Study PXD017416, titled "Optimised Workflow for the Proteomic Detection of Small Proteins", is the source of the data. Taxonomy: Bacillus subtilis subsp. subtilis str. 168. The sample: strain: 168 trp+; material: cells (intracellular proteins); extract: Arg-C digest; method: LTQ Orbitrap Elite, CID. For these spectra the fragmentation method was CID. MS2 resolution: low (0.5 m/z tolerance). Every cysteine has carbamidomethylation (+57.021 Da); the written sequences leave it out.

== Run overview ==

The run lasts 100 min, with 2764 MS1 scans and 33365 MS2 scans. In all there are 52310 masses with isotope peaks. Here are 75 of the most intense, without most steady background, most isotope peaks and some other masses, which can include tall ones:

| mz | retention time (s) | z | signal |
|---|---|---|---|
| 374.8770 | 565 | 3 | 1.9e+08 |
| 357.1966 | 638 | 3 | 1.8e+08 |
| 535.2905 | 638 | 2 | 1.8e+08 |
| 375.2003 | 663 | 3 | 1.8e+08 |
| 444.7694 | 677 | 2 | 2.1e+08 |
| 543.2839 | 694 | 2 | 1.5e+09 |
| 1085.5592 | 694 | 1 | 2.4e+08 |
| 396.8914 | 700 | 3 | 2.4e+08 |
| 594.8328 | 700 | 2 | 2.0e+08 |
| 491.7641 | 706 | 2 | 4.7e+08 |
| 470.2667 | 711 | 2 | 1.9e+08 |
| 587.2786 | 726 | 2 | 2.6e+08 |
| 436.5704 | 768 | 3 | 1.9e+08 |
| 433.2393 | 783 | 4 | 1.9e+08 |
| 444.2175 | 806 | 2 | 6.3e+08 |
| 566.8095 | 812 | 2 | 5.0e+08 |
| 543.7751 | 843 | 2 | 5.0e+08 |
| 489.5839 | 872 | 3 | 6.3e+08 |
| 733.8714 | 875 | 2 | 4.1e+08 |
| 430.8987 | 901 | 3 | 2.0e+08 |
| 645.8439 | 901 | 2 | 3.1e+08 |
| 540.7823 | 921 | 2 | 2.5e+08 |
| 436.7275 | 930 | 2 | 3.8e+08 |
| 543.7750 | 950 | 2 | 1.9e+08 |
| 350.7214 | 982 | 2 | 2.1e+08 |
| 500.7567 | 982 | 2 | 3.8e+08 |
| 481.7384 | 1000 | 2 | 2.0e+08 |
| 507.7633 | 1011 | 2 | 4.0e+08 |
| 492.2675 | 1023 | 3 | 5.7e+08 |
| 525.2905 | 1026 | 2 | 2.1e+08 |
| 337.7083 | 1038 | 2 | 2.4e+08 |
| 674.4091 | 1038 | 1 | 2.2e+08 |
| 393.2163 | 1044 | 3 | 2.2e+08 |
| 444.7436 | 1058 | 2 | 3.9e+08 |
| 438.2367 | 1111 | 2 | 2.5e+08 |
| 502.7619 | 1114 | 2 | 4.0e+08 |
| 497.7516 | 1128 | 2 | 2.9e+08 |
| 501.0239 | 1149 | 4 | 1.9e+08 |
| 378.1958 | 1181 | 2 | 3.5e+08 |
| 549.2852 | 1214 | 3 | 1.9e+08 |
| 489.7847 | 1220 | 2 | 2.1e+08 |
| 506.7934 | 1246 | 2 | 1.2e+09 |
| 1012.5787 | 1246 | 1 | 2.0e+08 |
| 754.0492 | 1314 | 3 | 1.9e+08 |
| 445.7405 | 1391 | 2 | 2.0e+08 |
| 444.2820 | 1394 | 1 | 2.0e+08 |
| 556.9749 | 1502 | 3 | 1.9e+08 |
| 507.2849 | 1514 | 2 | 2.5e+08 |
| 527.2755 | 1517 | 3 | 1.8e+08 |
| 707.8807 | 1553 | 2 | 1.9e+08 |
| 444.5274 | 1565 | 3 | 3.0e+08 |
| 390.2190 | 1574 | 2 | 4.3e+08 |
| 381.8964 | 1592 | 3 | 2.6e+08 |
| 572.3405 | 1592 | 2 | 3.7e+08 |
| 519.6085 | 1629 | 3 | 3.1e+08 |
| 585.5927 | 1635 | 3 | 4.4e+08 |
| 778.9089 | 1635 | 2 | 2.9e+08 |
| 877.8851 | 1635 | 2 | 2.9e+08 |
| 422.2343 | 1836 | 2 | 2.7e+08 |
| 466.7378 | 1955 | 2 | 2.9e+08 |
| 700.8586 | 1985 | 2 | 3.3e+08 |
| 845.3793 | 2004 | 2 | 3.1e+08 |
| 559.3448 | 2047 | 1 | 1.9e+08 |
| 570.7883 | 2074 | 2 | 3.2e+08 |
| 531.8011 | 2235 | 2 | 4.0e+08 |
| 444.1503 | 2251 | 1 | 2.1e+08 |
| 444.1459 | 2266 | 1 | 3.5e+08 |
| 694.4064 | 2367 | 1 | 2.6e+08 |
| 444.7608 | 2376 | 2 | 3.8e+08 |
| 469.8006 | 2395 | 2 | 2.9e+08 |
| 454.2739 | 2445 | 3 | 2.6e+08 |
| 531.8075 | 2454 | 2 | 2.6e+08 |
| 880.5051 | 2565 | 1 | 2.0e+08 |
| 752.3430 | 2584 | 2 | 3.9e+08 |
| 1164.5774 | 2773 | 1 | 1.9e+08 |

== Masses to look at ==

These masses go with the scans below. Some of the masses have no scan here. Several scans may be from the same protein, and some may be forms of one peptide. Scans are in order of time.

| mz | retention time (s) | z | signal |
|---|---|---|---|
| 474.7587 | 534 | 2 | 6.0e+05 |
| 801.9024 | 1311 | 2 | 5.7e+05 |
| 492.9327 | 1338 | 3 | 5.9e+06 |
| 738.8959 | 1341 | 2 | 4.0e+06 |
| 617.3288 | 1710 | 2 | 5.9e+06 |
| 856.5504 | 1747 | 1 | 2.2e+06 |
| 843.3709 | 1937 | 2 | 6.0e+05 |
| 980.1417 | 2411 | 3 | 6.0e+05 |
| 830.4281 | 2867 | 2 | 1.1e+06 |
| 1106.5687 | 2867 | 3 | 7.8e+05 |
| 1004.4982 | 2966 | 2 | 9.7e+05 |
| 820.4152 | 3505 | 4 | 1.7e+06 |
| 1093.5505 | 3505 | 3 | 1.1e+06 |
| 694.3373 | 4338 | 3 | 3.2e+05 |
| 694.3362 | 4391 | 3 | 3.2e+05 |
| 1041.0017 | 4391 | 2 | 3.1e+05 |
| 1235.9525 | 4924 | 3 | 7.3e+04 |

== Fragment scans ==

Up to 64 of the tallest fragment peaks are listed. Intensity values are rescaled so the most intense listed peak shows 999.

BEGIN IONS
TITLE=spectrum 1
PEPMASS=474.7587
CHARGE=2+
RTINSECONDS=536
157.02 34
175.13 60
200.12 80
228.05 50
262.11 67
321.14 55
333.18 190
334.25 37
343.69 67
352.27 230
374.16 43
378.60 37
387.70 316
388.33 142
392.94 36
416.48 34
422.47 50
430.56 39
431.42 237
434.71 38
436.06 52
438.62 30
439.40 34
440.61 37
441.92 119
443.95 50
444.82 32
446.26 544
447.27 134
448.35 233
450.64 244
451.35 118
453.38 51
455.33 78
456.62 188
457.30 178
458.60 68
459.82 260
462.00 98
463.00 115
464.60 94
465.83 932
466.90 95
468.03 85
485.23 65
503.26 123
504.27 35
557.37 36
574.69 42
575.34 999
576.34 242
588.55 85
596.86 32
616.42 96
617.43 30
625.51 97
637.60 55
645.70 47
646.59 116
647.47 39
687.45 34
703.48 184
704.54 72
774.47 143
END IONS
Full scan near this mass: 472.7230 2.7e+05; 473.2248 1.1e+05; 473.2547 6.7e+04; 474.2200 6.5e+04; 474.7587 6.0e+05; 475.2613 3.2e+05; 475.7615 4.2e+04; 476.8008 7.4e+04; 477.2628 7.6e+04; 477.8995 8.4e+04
Annotated peaks: y2 262.11, y3 333.18, y4 446.26, y5 575.34, y6 703.48, y6 2+ 352.27, y8 2+ 431.42, b4 374.16, b5 503.26, b6 616.42, b7 687.45, y5-H2O 557.37, b3-H2O 228.05, b5-H2O 485.23, y7 2+ or b8 2+ 387.70, y7 or b8 774.47, prec-H2O 2+ 465.83, y4 isotope 447.27, b5 isotope 504.27, y5 isotope 576.34, b6 isotope 617.43, y6 isotope 704.54
Proposed sequence: SSAKELASR
Reliability: 99%
Source protein: 3-oxoacyl-[acyl-carrier-protein] reductase FabG (fabG, P51831)

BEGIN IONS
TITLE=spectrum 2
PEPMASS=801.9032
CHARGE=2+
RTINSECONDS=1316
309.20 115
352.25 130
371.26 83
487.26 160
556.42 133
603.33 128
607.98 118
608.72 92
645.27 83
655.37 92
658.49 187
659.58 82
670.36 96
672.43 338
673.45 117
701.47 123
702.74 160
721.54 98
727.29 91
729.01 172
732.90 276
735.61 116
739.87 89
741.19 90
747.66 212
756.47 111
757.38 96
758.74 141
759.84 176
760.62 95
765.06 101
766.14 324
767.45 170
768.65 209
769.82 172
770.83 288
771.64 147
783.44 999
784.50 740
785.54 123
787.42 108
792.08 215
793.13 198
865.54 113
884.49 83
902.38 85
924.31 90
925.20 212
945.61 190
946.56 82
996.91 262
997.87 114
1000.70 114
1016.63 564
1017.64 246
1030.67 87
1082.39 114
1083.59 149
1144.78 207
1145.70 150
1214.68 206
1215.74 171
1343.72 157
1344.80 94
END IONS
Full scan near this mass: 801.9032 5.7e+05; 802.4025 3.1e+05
Annotated peaks: y5 603.33, y8 945.61, y9 1016.63, y10 1144.78, y11 1215.74, y12 1344.80, y14 2+ 758.74, b7 658.49, b10 1000.70, b12 1214.68, b13 1343.72, b13 2+ 672.43, b4-NH3 371.26, b9-NH3 884.49, b7 isotope 659.58, y8 isotope 946.56, y9 isotope 1017.64, y10 isotope 1145.70
Proposed sequence: SGNEAKANEVVDEIK
Reliability: 99%
Source protein: 3-oxoacyl-[acyl-carrier-protein] reductase FabG (fabG, P51831)

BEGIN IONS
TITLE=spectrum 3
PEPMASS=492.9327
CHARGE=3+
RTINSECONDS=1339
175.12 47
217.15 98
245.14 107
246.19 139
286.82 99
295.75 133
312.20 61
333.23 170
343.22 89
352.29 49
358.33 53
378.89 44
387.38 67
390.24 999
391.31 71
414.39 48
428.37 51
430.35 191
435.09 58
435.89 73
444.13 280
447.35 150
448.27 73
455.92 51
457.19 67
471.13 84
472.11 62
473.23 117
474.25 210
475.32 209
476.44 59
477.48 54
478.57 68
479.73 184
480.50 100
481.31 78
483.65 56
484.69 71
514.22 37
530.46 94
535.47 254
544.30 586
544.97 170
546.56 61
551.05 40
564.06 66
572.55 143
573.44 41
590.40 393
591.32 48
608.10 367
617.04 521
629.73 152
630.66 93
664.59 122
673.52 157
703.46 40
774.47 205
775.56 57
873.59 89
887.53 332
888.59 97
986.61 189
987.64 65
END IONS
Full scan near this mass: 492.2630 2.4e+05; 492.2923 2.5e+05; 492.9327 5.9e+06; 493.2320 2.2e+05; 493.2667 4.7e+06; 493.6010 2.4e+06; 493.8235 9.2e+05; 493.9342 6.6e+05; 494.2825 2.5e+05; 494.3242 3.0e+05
Annotated peaks: y1 175.12, y3 333.23, y4 390.24, y5 2+ 246.19, y6 590.40, y6 2+ 295.75, y12 2+ 617.04, y13 2+ 673.52, b2 245.14, b4 474.25, b8 887.53, b9 986.61, b10 2+ 544.30, y5-H2O 473.23, y13-H2O 2+ 664.59, b4-NH3 457.19, b10-H2O 2+ 535.47, a2 217.15, y7-H2O 2+ or b6-H2O 2+ 343.22, b12 2+ or y12-H2O 2+ 608.10, y8 or b7 774.47, y4 isotope 391.31, y6 isotope 591.32, b8 isotope 888.59, b9 isotope 987.64
Proposed sequence: MLNDKTAIVTGASR
Reliability: 99%
Source protein: 3-oxoacyl-[acyl-carrier-protein] reductase FabG (fabG, P51831)

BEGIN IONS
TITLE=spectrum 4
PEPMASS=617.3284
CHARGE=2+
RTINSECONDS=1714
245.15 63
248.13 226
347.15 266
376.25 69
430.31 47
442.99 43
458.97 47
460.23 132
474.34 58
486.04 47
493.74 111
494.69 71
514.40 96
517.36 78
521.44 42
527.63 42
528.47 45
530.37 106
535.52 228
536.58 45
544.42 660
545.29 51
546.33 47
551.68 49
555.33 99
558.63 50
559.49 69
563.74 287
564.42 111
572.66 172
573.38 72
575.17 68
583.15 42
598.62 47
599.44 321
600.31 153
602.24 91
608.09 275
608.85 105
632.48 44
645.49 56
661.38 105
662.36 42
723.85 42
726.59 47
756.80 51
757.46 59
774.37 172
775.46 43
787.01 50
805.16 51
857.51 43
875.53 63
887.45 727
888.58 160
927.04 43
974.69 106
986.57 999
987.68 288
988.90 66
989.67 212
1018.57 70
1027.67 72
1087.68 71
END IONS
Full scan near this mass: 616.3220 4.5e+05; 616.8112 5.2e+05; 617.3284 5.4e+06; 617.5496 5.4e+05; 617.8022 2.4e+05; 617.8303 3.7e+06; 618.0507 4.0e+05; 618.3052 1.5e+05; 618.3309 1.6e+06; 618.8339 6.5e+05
Against scan 3, this peptide measures about 243.13 Da lighter. Recurring here: that scan's b2, b4, b8, b9 and b10 2+. Moved by the same mass: scan 3's y6 to 347.15 (y4 here).
Annotated peaks: y3 248.13, y4 347.15, y5 460.23, y7 632.48, y9 875.53, y10 989.67, b2 245.15, b4 474.34, b5 602.24, b7 774.37, b8 887.45, b9 986.57, b9 2+ 493.74, b10 1087.68, b10 2+ 544.42, y9-H2O 857.51, b7 isotope 775.46, b8 isotope 888.58, b9 isotope 987.68
Proposed sequence: MLNDKTAIVTGA
Reliability: 99%
Source protein: 3-oxoacyl-[acyl-carrier-protein] reductase FabG (fabG, P51831)

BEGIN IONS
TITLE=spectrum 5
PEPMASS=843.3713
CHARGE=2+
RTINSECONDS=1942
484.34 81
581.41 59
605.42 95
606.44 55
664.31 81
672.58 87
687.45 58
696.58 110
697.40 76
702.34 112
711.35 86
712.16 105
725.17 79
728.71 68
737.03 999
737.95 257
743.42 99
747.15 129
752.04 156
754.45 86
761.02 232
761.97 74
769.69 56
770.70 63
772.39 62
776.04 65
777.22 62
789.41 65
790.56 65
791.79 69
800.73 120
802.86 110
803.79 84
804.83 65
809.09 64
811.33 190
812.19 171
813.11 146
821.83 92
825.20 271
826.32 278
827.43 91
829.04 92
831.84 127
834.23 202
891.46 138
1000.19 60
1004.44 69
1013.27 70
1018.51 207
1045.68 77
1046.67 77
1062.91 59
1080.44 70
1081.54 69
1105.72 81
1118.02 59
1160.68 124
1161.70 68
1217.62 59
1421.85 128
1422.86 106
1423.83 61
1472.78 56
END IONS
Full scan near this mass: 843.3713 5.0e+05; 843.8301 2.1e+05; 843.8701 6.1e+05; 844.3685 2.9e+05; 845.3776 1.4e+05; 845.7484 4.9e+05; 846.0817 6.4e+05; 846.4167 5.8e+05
Annotated peaks: y7 754.45, y8 891.46, y9 1004.44, y10 1105.72, y13 2+ 696.58, b5 581.41, b9 1045.68, b10 1160.68, b11 1217.62, b13 1421.85, b14 2+ 761.02, b6-H2O 664.31, b10 isotope 1161.70, b13 isotope 1422.86
Proposed sequence: YMTGQTLHIDGGM[Oxidation]VM[Oxidation]
Reliability: 99%
Source protein: 3-oxoacyl-[acyl-carrier-protein] reductase FabG (fabG, P51831)

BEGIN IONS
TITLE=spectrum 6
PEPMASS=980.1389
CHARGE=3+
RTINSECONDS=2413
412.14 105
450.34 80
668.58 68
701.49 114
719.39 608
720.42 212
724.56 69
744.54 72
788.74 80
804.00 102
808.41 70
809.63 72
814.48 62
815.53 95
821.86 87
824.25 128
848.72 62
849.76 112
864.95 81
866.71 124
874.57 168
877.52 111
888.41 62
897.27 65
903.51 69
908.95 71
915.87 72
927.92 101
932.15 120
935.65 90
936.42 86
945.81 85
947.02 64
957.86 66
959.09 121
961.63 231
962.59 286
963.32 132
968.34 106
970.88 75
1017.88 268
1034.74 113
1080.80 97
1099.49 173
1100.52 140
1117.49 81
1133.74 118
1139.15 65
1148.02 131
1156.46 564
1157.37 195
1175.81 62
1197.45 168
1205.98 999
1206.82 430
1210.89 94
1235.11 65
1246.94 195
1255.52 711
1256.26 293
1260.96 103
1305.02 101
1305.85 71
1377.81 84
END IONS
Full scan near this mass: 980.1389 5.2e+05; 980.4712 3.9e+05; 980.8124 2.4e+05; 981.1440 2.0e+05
Annotated peaks: y4 450.34, y8 935.65, y9 1034.74, y10 1133.74, y14 2+ 788.74, y15 2+ 824.25, y16 2+ 888.41, y19 2+ 1017.88, y20 2+ 1099.49, y21 2+ 1156.46, y22 2+ 1205.98, y23 2+ 1255.52, y24 2+ 1305.02, b18 2+ 903.51, b5-NH3 412.14
Proposed sequence: SGANVVVNYSGN[Deamidated]EAKANEVVDEIKSMGR
Reliability: 50%
Other contenders: SGANVVVNYSGNEAKAN[Deamidated]EVVDEIKSMGR, probability 40%
The site of the modification is ambiguous.
Source protein: 3-oxoacyl-[acyl-carrier-protein] reductase FabG (fabG, P51831)

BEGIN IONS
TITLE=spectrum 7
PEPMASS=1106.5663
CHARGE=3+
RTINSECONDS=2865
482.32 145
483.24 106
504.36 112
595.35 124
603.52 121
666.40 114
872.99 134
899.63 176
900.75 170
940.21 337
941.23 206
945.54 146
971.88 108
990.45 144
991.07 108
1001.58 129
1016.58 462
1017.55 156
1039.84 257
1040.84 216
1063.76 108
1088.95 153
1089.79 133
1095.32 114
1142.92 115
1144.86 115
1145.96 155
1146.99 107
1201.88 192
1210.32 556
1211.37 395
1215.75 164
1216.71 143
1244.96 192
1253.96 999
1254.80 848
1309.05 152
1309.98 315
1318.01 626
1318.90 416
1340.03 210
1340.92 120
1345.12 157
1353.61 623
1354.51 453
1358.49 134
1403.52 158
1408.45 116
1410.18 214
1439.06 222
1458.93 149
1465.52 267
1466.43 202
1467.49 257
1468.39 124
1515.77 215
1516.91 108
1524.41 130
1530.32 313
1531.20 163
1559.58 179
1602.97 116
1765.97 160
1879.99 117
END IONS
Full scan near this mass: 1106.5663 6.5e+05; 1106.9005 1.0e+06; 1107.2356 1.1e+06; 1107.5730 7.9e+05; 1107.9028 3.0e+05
Relative to scan 2, this peptide measures about 1714.89 Da heavier. Recurring here: scan 2's y5, y8, y9, y10 and y11.
Annotated peaks: y4 504.36, y5 603.52, y8 945.54, y9 1016.58, y10 1144.86, y11 1215.75, y13 1458.93, y14 1515.77, y15 1602.97, y16 1765.97, y17 1879.99, y18 2+ 990.45, y19 2+ 1039.84, y23 2+ 1210.32, y24 2+ 1253.96, y25 2+ 1318.01, y26 2+ 1353.61, y27 2+ 1410.18, y28 2+ 1467.49, y30 2+ 1559.58, b9 899.63, b14 1340.03, b15 1439.06, b27 2+ 1358.49, b29 2+ 1465.52, b5-H2O 482.32, b7-H2O 666.40, b23-H2O 2+ 1142.92, y27 3+ or y17 2+ 940.21, b26 2+ or y25-H2O 2+ 1309.05, y9 isotope 1017.55, y11 isotope 1216.71, b14 isotope 1340.92, y14 isotope 1516.91
Proposed sequence: SIALDLAKSGANVVVNYSGNEAKANEVVDEIK
Reliability: 99%
Source protein: 3-oxoacyl-[acyl-carrier-protein] reductase FabG (fabG, P51831)

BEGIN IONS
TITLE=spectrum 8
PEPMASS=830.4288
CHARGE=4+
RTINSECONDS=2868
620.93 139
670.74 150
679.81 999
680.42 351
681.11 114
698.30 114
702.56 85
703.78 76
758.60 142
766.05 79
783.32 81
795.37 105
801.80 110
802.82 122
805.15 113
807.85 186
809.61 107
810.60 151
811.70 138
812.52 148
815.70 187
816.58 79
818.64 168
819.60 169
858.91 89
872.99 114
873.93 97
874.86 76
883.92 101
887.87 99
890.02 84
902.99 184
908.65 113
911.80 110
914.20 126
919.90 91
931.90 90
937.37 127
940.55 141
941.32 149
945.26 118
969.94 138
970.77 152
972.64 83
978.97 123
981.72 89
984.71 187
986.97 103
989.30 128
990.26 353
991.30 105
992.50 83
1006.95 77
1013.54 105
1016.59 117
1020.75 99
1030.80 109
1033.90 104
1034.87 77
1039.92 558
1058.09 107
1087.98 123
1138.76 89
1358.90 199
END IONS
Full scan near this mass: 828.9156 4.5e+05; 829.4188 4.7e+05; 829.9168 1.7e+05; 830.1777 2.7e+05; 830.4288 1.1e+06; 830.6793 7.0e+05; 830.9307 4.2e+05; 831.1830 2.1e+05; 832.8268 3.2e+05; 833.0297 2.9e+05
Annotated peaks: y6 702.56, y9 1016.59, y18 2+ 990.26, y19 2+ 1039.92, b8 812.52, b13 2+ 620.93, b17 2+ 858.91, b22 2+ 1087.98, b27 2+ 1358.90
Proposed sequence: SIALDLAKSGANVVVN[Deamidated]YSGNEAKANEVVDEIK
Reliability: 40%
Other contenders: SIALDLAKSGAN[Deamidated]VVVNYSGNEAKANEVVDEIK, probability 20%; SIALDLAKSGANVVVNYSGN[Deamidated]EAKANEVVDEIK, probability 20%; SIALDLAKSGANVVVNYSGNEAKANEVVDEIK as its M+1 isotope, probability 5%
A deamidated peptide is hard to tell from a heavier isotope of the unmodified one.
Source protein: 3-oxoacyl-[acyl-carrier-protein] reductase FabG (fabG, P51831)

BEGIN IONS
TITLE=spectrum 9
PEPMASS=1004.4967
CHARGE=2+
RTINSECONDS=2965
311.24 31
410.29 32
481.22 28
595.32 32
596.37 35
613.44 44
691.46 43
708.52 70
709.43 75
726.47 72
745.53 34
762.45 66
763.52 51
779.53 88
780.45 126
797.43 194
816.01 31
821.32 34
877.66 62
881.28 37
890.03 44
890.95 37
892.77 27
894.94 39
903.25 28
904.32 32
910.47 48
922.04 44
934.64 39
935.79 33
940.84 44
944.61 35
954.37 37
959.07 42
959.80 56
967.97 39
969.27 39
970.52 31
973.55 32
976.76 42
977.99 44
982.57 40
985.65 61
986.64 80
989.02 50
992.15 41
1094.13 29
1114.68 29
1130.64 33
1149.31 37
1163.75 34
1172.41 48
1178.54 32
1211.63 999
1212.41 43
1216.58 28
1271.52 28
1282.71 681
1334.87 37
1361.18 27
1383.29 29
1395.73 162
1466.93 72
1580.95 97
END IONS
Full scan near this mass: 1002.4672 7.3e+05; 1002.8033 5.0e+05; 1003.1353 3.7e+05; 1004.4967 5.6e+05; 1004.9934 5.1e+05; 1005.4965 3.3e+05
Annotated peaks: y7 797.43, y8 910.47, y10 1114.68, y11 1211.63, y12 1282.71, y13 1395.73, y14 1466.93, y15 1580.95, b6 613.44, b7 726.47, b3-H2O 311.24, b4-H2O 410.29, b6-H2O 595.32, b6-NH3 596.37, b7-H2O 708.52, b7-NH3 709.43, b8-H2O 779.53, b8-NH3 780.45, b10-NH3 934.64
Proposed sequence: NITVNAIAPGFISTDMTDK
Reliability: 99%
Source protein: 3-oxoacyl-[acyl-carrier-protein] reductase FabG (fabG, P51831)

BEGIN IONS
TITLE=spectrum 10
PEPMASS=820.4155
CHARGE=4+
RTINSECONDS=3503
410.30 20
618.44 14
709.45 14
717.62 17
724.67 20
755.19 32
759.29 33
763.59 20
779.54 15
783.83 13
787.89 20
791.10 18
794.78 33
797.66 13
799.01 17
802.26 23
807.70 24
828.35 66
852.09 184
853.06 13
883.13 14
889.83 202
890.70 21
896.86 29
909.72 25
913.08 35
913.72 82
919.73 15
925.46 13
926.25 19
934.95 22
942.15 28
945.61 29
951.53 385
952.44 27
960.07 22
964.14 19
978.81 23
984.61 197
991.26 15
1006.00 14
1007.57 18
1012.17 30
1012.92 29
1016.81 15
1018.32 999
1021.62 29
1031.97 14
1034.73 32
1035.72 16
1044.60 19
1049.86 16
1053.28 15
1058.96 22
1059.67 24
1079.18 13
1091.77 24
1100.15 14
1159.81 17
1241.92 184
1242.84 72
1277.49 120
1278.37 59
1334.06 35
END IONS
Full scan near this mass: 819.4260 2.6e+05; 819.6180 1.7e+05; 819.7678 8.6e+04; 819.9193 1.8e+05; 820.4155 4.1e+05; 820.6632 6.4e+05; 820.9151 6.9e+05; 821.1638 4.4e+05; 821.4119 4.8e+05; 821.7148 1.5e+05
Annotated peaks: y18 2+ 1034.73, y22 2+ 1241.92, y23 2+ 1277.49, y23 3+ 852.09, y24 3+ 889.83, y27 3+ 984.61, y28 3+ 1018.32, b10 951.53, b10 isotope 952.44
Proposed sequence: NITVNAIAPGFISTDMTDKLAKDVQDEMLK
Reliability: 90%
Source protein: 3-oxoacyl-[acyl-carrier-protein] reductase FabG (fabG, P51831)

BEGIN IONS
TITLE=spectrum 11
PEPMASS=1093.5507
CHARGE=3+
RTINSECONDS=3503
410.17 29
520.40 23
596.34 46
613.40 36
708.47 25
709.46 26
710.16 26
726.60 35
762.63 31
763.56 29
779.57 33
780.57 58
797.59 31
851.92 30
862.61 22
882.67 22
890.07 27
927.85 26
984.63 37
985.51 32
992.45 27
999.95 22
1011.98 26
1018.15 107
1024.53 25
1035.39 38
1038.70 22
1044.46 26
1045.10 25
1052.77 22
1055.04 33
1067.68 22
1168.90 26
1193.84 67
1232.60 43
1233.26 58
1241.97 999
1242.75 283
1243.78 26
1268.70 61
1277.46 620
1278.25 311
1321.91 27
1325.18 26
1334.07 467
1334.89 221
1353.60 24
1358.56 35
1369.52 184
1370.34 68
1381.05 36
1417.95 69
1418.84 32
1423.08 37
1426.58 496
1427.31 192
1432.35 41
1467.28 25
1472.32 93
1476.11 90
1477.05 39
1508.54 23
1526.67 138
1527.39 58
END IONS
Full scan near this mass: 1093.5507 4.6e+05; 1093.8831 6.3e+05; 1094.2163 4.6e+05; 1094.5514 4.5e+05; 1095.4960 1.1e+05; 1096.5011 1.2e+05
Same neutral mass as scan 10, at another charge and at about the same time. Recurring here: that scan's y22 2+, y23 2+ and y28 3+.
Annotated peaks: y4 520.40, y7 862.61, y22 2+ 1241.97, y23 2+ 1277.46, y24 2+ 1334.07, y25 2+ 1369.52, y26 2+ 1426.58, y27 2+ 1476.11, y28 2+ 1526.67, y28 3+ 1018.15, b6 613.40, b7 726.60, b8 797.59, b4-H2O 410.17, b6-NH3 596.34, b7-H2O 708.47
Proposed sequence: NITVNAIAPGFISTDMTDKLAKDVQDEMLK
Reliability: 90%
Source protein: 3-oxoacyl-[acyl-carrier-protein] reductase FabG (fabG, P51831)

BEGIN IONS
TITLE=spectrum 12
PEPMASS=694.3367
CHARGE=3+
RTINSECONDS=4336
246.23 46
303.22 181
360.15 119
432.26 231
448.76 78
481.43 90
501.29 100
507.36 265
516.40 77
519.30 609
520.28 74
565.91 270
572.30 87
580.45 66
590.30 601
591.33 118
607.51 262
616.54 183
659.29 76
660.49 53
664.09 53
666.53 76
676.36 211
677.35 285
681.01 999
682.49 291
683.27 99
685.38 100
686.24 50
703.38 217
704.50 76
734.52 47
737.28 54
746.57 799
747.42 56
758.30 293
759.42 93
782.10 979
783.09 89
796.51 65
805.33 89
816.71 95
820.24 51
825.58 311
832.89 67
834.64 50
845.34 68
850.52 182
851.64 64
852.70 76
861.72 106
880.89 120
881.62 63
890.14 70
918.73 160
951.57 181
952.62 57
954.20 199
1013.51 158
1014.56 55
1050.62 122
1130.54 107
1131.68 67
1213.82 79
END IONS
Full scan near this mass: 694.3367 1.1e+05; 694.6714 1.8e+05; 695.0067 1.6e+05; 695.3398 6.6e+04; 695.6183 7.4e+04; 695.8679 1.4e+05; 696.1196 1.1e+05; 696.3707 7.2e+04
Annotated peaks: y2 246.23, y3 303.22, y4 432.26, y5 519.30, y6 590.30, y7 703.38, y8 850.52, y9 951.57, y10 1050.62, y17 2+ 861.72, b3 360.15, b6 659.29, b7 758.30, b8 845.34, b11 1130.54, b11 2+ 565.91, b12 2+ 616.54, b14 2+ 746.57, b15 2+ 782.10, b16 2+ 825.58, b17 2+ 890.14, b18 2+ 918.73, b19 2+ 954.20, y5-H2O 501.29, y6-H2O 572.30, y7-H2O 685.38, b10-H2O 1013.51, b10-H2O 2+ 507.36, b12-H2O 2+ 607.51, b13-H2O 2+ 681.01, b16-H2O 2+ 816.71, b17-H2O 2+ 880.89, y5 isotope 520.28, y6 isotope 591.33, y7-H2O isotope 686.24, y7 isotope 704.50, b7 isotope 759.42, y8 isotope 851.64, y9 isotope 952.62, b10-H2O isotope 1014.56
Proposed sequence: [Delta:H(2)C(2)]-FGEPSDVSSVVTFLASEGAR
Reliability: 75%
Source protein: 3-oxoacyl-[acyl-carrier-protein] reductase FabG (fabG, P51831), if the peptide is right

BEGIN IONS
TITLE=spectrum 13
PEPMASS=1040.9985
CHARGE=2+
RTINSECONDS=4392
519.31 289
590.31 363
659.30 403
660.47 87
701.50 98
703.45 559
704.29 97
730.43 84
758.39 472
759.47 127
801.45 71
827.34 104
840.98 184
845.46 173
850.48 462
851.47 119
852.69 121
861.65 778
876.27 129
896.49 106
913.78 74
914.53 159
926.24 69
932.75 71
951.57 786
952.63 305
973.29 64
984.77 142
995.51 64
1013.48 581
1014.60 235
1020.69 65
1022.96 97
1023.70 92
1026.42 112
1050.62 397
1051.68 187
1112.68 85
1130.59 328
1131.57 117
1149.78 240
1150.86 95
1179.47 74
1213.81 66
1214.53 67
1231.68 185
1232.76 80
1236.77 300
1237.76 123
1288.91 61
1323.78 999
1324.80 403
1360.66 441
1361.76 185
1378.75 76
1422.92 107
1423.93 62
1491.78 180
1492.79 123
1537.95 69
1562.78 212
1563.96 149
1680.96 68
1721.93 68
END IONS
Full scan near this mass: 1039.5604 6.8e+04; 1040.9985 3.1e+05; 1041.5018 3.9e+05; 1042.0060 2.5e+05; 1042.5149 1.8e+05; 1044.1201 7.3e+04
Annotated peaks: y5 519.31, y6 590.31, y7 703.45, y8 850.48, y9 951.57, y10 1050.62, y11 1149.78, y12 1236.77, y13 1323.78, y14 1422.92, y15 1537.95, y17 1721.93, y17 2+ 861.65, y18 2+ 926.24, b6 659.30, b7 758.39, b8 845.46, b11 1130.59, b12 1231.68, b13 1378.75, b14 1491.78, b15 1562.78, y17-H2O 2+ 852.69, b8-H2O 827.34, b9-H2O 914.53, b10-H2O 1013.48, b12-H2O 1213.81, b12-NH3 1214.53, b13-H2O 1360.66, a7 730.43, b6 isotope 660.47, y7 isotope 704.29, b7 isotope 759.47, y8 isotope 851.47, y9 isotope 952.63, b10-H2O isotope 1014.60, y10 isotope 1051.68, b11 isotope 1131.57, y11 isotope 1150.86, b12 isotope 1232.76, y12 isotope 1237.76, y13 isotope 1324.80, b13-H2O isotope 1361.76, y14 isotope 1423.93, b14 isotope 1492.79, b15 isotope 1563.96
Proposed sequence: [Delta:H(2)C(2)]-FGEPSDVSSVVTFLASEGAR
Reliability: 85%
Source protein: 3-oxoacyl-[acyl-carrier-protein] reductase FabG (fabG, P51831)

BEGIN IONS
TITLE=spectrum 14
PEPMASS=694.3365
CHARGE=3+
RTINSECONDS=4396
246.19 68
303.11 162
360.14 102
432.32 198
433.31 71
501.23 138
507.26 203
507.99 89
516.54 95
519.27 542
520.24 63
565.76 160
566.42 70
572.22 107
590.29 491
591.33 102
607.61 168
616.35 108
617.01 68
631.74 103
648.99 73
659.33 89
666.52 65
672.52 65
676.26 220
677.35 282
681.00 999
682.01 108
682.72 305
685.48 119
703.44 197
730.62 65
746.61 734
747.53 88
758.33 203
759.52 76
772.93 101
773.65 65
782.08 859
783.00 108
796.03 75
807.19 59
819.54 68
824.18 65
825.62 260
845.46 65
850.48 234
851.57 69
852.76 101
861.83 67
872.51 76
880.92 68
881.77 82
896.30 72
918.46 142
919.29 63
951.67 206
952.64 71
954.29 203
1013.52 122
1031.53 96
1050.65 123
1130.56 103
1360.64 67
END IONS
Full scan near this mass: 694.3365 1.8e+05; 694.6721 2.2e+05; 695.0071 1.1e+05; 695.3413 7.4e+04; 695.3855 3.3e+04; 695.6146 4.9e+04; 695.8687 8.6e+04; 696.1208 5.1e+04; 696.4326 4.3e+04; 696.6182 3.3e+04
Same neutral mass as scan 13, at another charge and at about the same time. The peaks in common include scan 13's b8, b11, y5, y6, y7, y8, y9 and y10.
Annotated peaks: y2 246.19, y3 303.11, y4 432.32, y5 519.27, y6 590.29, y7 703.44, y8 850.48, y9 951.67, y10 1050.65, b3 360.14, b6 659.33, b7 758.33, b8 845.46, b10 1031.53, b10 2+ 516.54, b11 1130.56, b11 2+ 565.76, b12 2+ 616.35, b14 2+ 746.61, b15 2+ 782.08, b16 2+ 825.62, b18 2+ 918.46, y5-H2O 501.23, y6-H2O 572.22, y7-H2O 685.48, b10-H2O 1013.52, b10-H2O 2+ 507.26, b12-H2O 2+ 607.61, b13-H2O 1360.64, b13-H2O 2+ 681.00, b15-H2O 2+ 772.93, b17-H2O 2+ 880.92, b19 2+ or y19 2+ 954.29, y4 isotope 433.31, y5 isotope 520.24, y6 isotope 591.33, b7 isotope 759.52, y8 isotope 851.57, y9 isotope 952.64
Proposed sequence: [Delta:H(2)C(2)]-FGEPSDVSSVVTFLASEGAR
Reliability: 80%
Source protein: 3-oxoacyl-[acyl-carrier-protein] reductase FabG (fabG, P51831), if the peptide is right

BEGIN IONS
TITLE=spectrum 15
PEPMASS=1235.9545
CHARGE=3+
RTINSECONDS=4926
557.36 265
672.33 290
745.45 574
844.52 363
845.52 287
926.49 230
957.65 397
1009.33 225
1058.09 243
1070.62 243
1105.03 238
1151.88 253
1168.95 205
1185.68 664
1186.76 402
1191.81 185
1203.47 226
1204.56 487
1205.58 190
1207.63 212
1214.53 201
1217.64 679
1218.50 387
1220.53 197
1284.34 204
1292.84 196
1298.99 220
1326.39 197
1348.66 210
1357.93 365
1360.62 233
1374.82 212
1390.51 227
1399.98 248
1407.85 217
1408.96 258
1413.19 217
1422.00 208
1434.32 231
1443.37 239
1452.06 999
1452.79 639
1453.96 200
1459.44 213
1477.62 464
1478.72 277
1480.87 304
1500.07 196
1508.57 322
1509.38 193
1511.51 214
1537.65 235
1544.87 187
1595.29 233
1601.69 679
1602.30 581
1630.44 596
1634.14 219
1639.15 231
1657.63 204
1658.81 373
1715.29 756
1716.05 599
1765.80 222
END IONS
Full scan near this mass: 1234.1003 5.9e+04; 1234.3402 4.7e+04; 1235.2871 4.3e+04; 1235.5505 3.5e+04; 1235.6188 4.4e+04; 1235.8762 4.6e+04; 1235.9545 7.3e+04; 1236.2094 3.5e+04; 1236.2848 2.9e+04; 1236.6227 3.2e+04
Annotated peaks: y7 745.45, y8 844.52, y9 957.65, y10 1070.62, y11 1185.68, y12 1298.99, y13 1399.98, y15 1634.14, b22 2+ 1204.56, b25 2+ 1374.82, b27 2+ 1480.87, b28 2+ 1537.65, b29 2+ 1595.29, b30 2+ 1630.44, b31 2+ 1658.81, b32 2+ 1715.29, b33 2+ 1765.80, y11 isotope 1186.76
Proposed sequence: ADVSNPEDVQN[Deamidated]MIKETLSVFSTIDILVNNAGITR as its M+1 isotope
Reliability: 60%
Other contenders: ADVSNPEDVQ[Deamidated]N[Deamidated]MIKETLSVFSTIDILVNNAGITR, probability 10%; ADVSN[Deamidated]PEDVQ[Deamidated]NMIKETLSVFSTIDILVNNAGITR, probability 5%
Source protein: 3-oxoacyl-[acyl-carrier-protein] reductase FabG (fabG, P51831), if the peptide is right

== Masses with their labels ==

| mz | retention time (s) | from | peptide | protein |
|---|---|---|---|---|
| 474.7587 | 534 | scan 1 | SSAKELASR | fabG |
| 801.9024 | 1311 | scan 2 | SGNEAKANEVVDEIK | fabG |
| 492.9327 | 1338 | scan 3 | MLNDKTAIVTGASR | fabG |
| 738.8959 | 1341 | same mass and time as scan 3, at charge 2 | MLNDKTAIVTGASR | fabG |
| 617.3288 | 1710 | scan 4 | MLNDKTAIVTGA | fabG |
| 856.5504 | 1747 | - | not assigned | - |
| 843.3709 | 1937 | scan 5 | YMTGQTLHIDGGM[Oxidation]VM[Oxidation] | fabG |
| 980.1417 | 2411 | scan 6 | SGANVVVNYSGN[Deamidated]EAKANEVVDEIKSMGR (site uncertain) | fabG |
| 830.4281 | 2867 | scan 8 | SIALDLAKSGANVVVN[Deamidated]YSGNEAKANEVVDEIK (uncertain) | fabG |
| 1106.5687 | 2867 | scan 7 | SIALDLAKSGANVVVNYSGNEAKANEVVDEIK | fabG |
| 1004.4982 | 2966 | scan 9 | NITVNAIAPGFISTDMTDK | fabG |
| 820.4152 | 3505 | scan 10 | NITVNAIAPGFISTDMTDKLAKDVQDEMLK | fabG |
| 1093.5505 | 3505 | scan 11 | NITVNAIAPGFISTDMTDKLAKDVQDEMLK | fabG |
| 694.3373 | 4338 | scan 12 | [Delta:H(2)C(2)]-FGEPSDVSSVVTFLASEGAR (uncertain) | fabG, if the peptide is right |
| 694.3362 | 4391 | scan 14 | [Delta:H(2)C(2)]-FGEPSDVSSVVTFLASEGAR (uncertain) | fabG, if the peptide is right |
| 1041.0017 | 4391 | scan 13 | [Delta:H(2)C(2)]-FGEPSDVSSVVTFLASEGAR | fabG |
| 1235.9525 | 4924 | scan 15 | ADVSNPEDVQN[Deamidated]MIKETLSVFSTIDILVNNAGITR as its M+1 isotope (uncertain) | fabG, if the peptide is right |

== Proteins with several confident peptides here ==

- Scans 1, 2, 3, 4, 5, 6, 7, 8, 9, 10, 11 and 13: 10 peptides of 3-oxoacyl-[acyl-carrier-protein] reductase FabG (fabG, P51831). These scans cover residues 1-14, 19-54, 167-205 and 212-246 of its 246 residues. Scans 12, 14 and 15 may belong here too.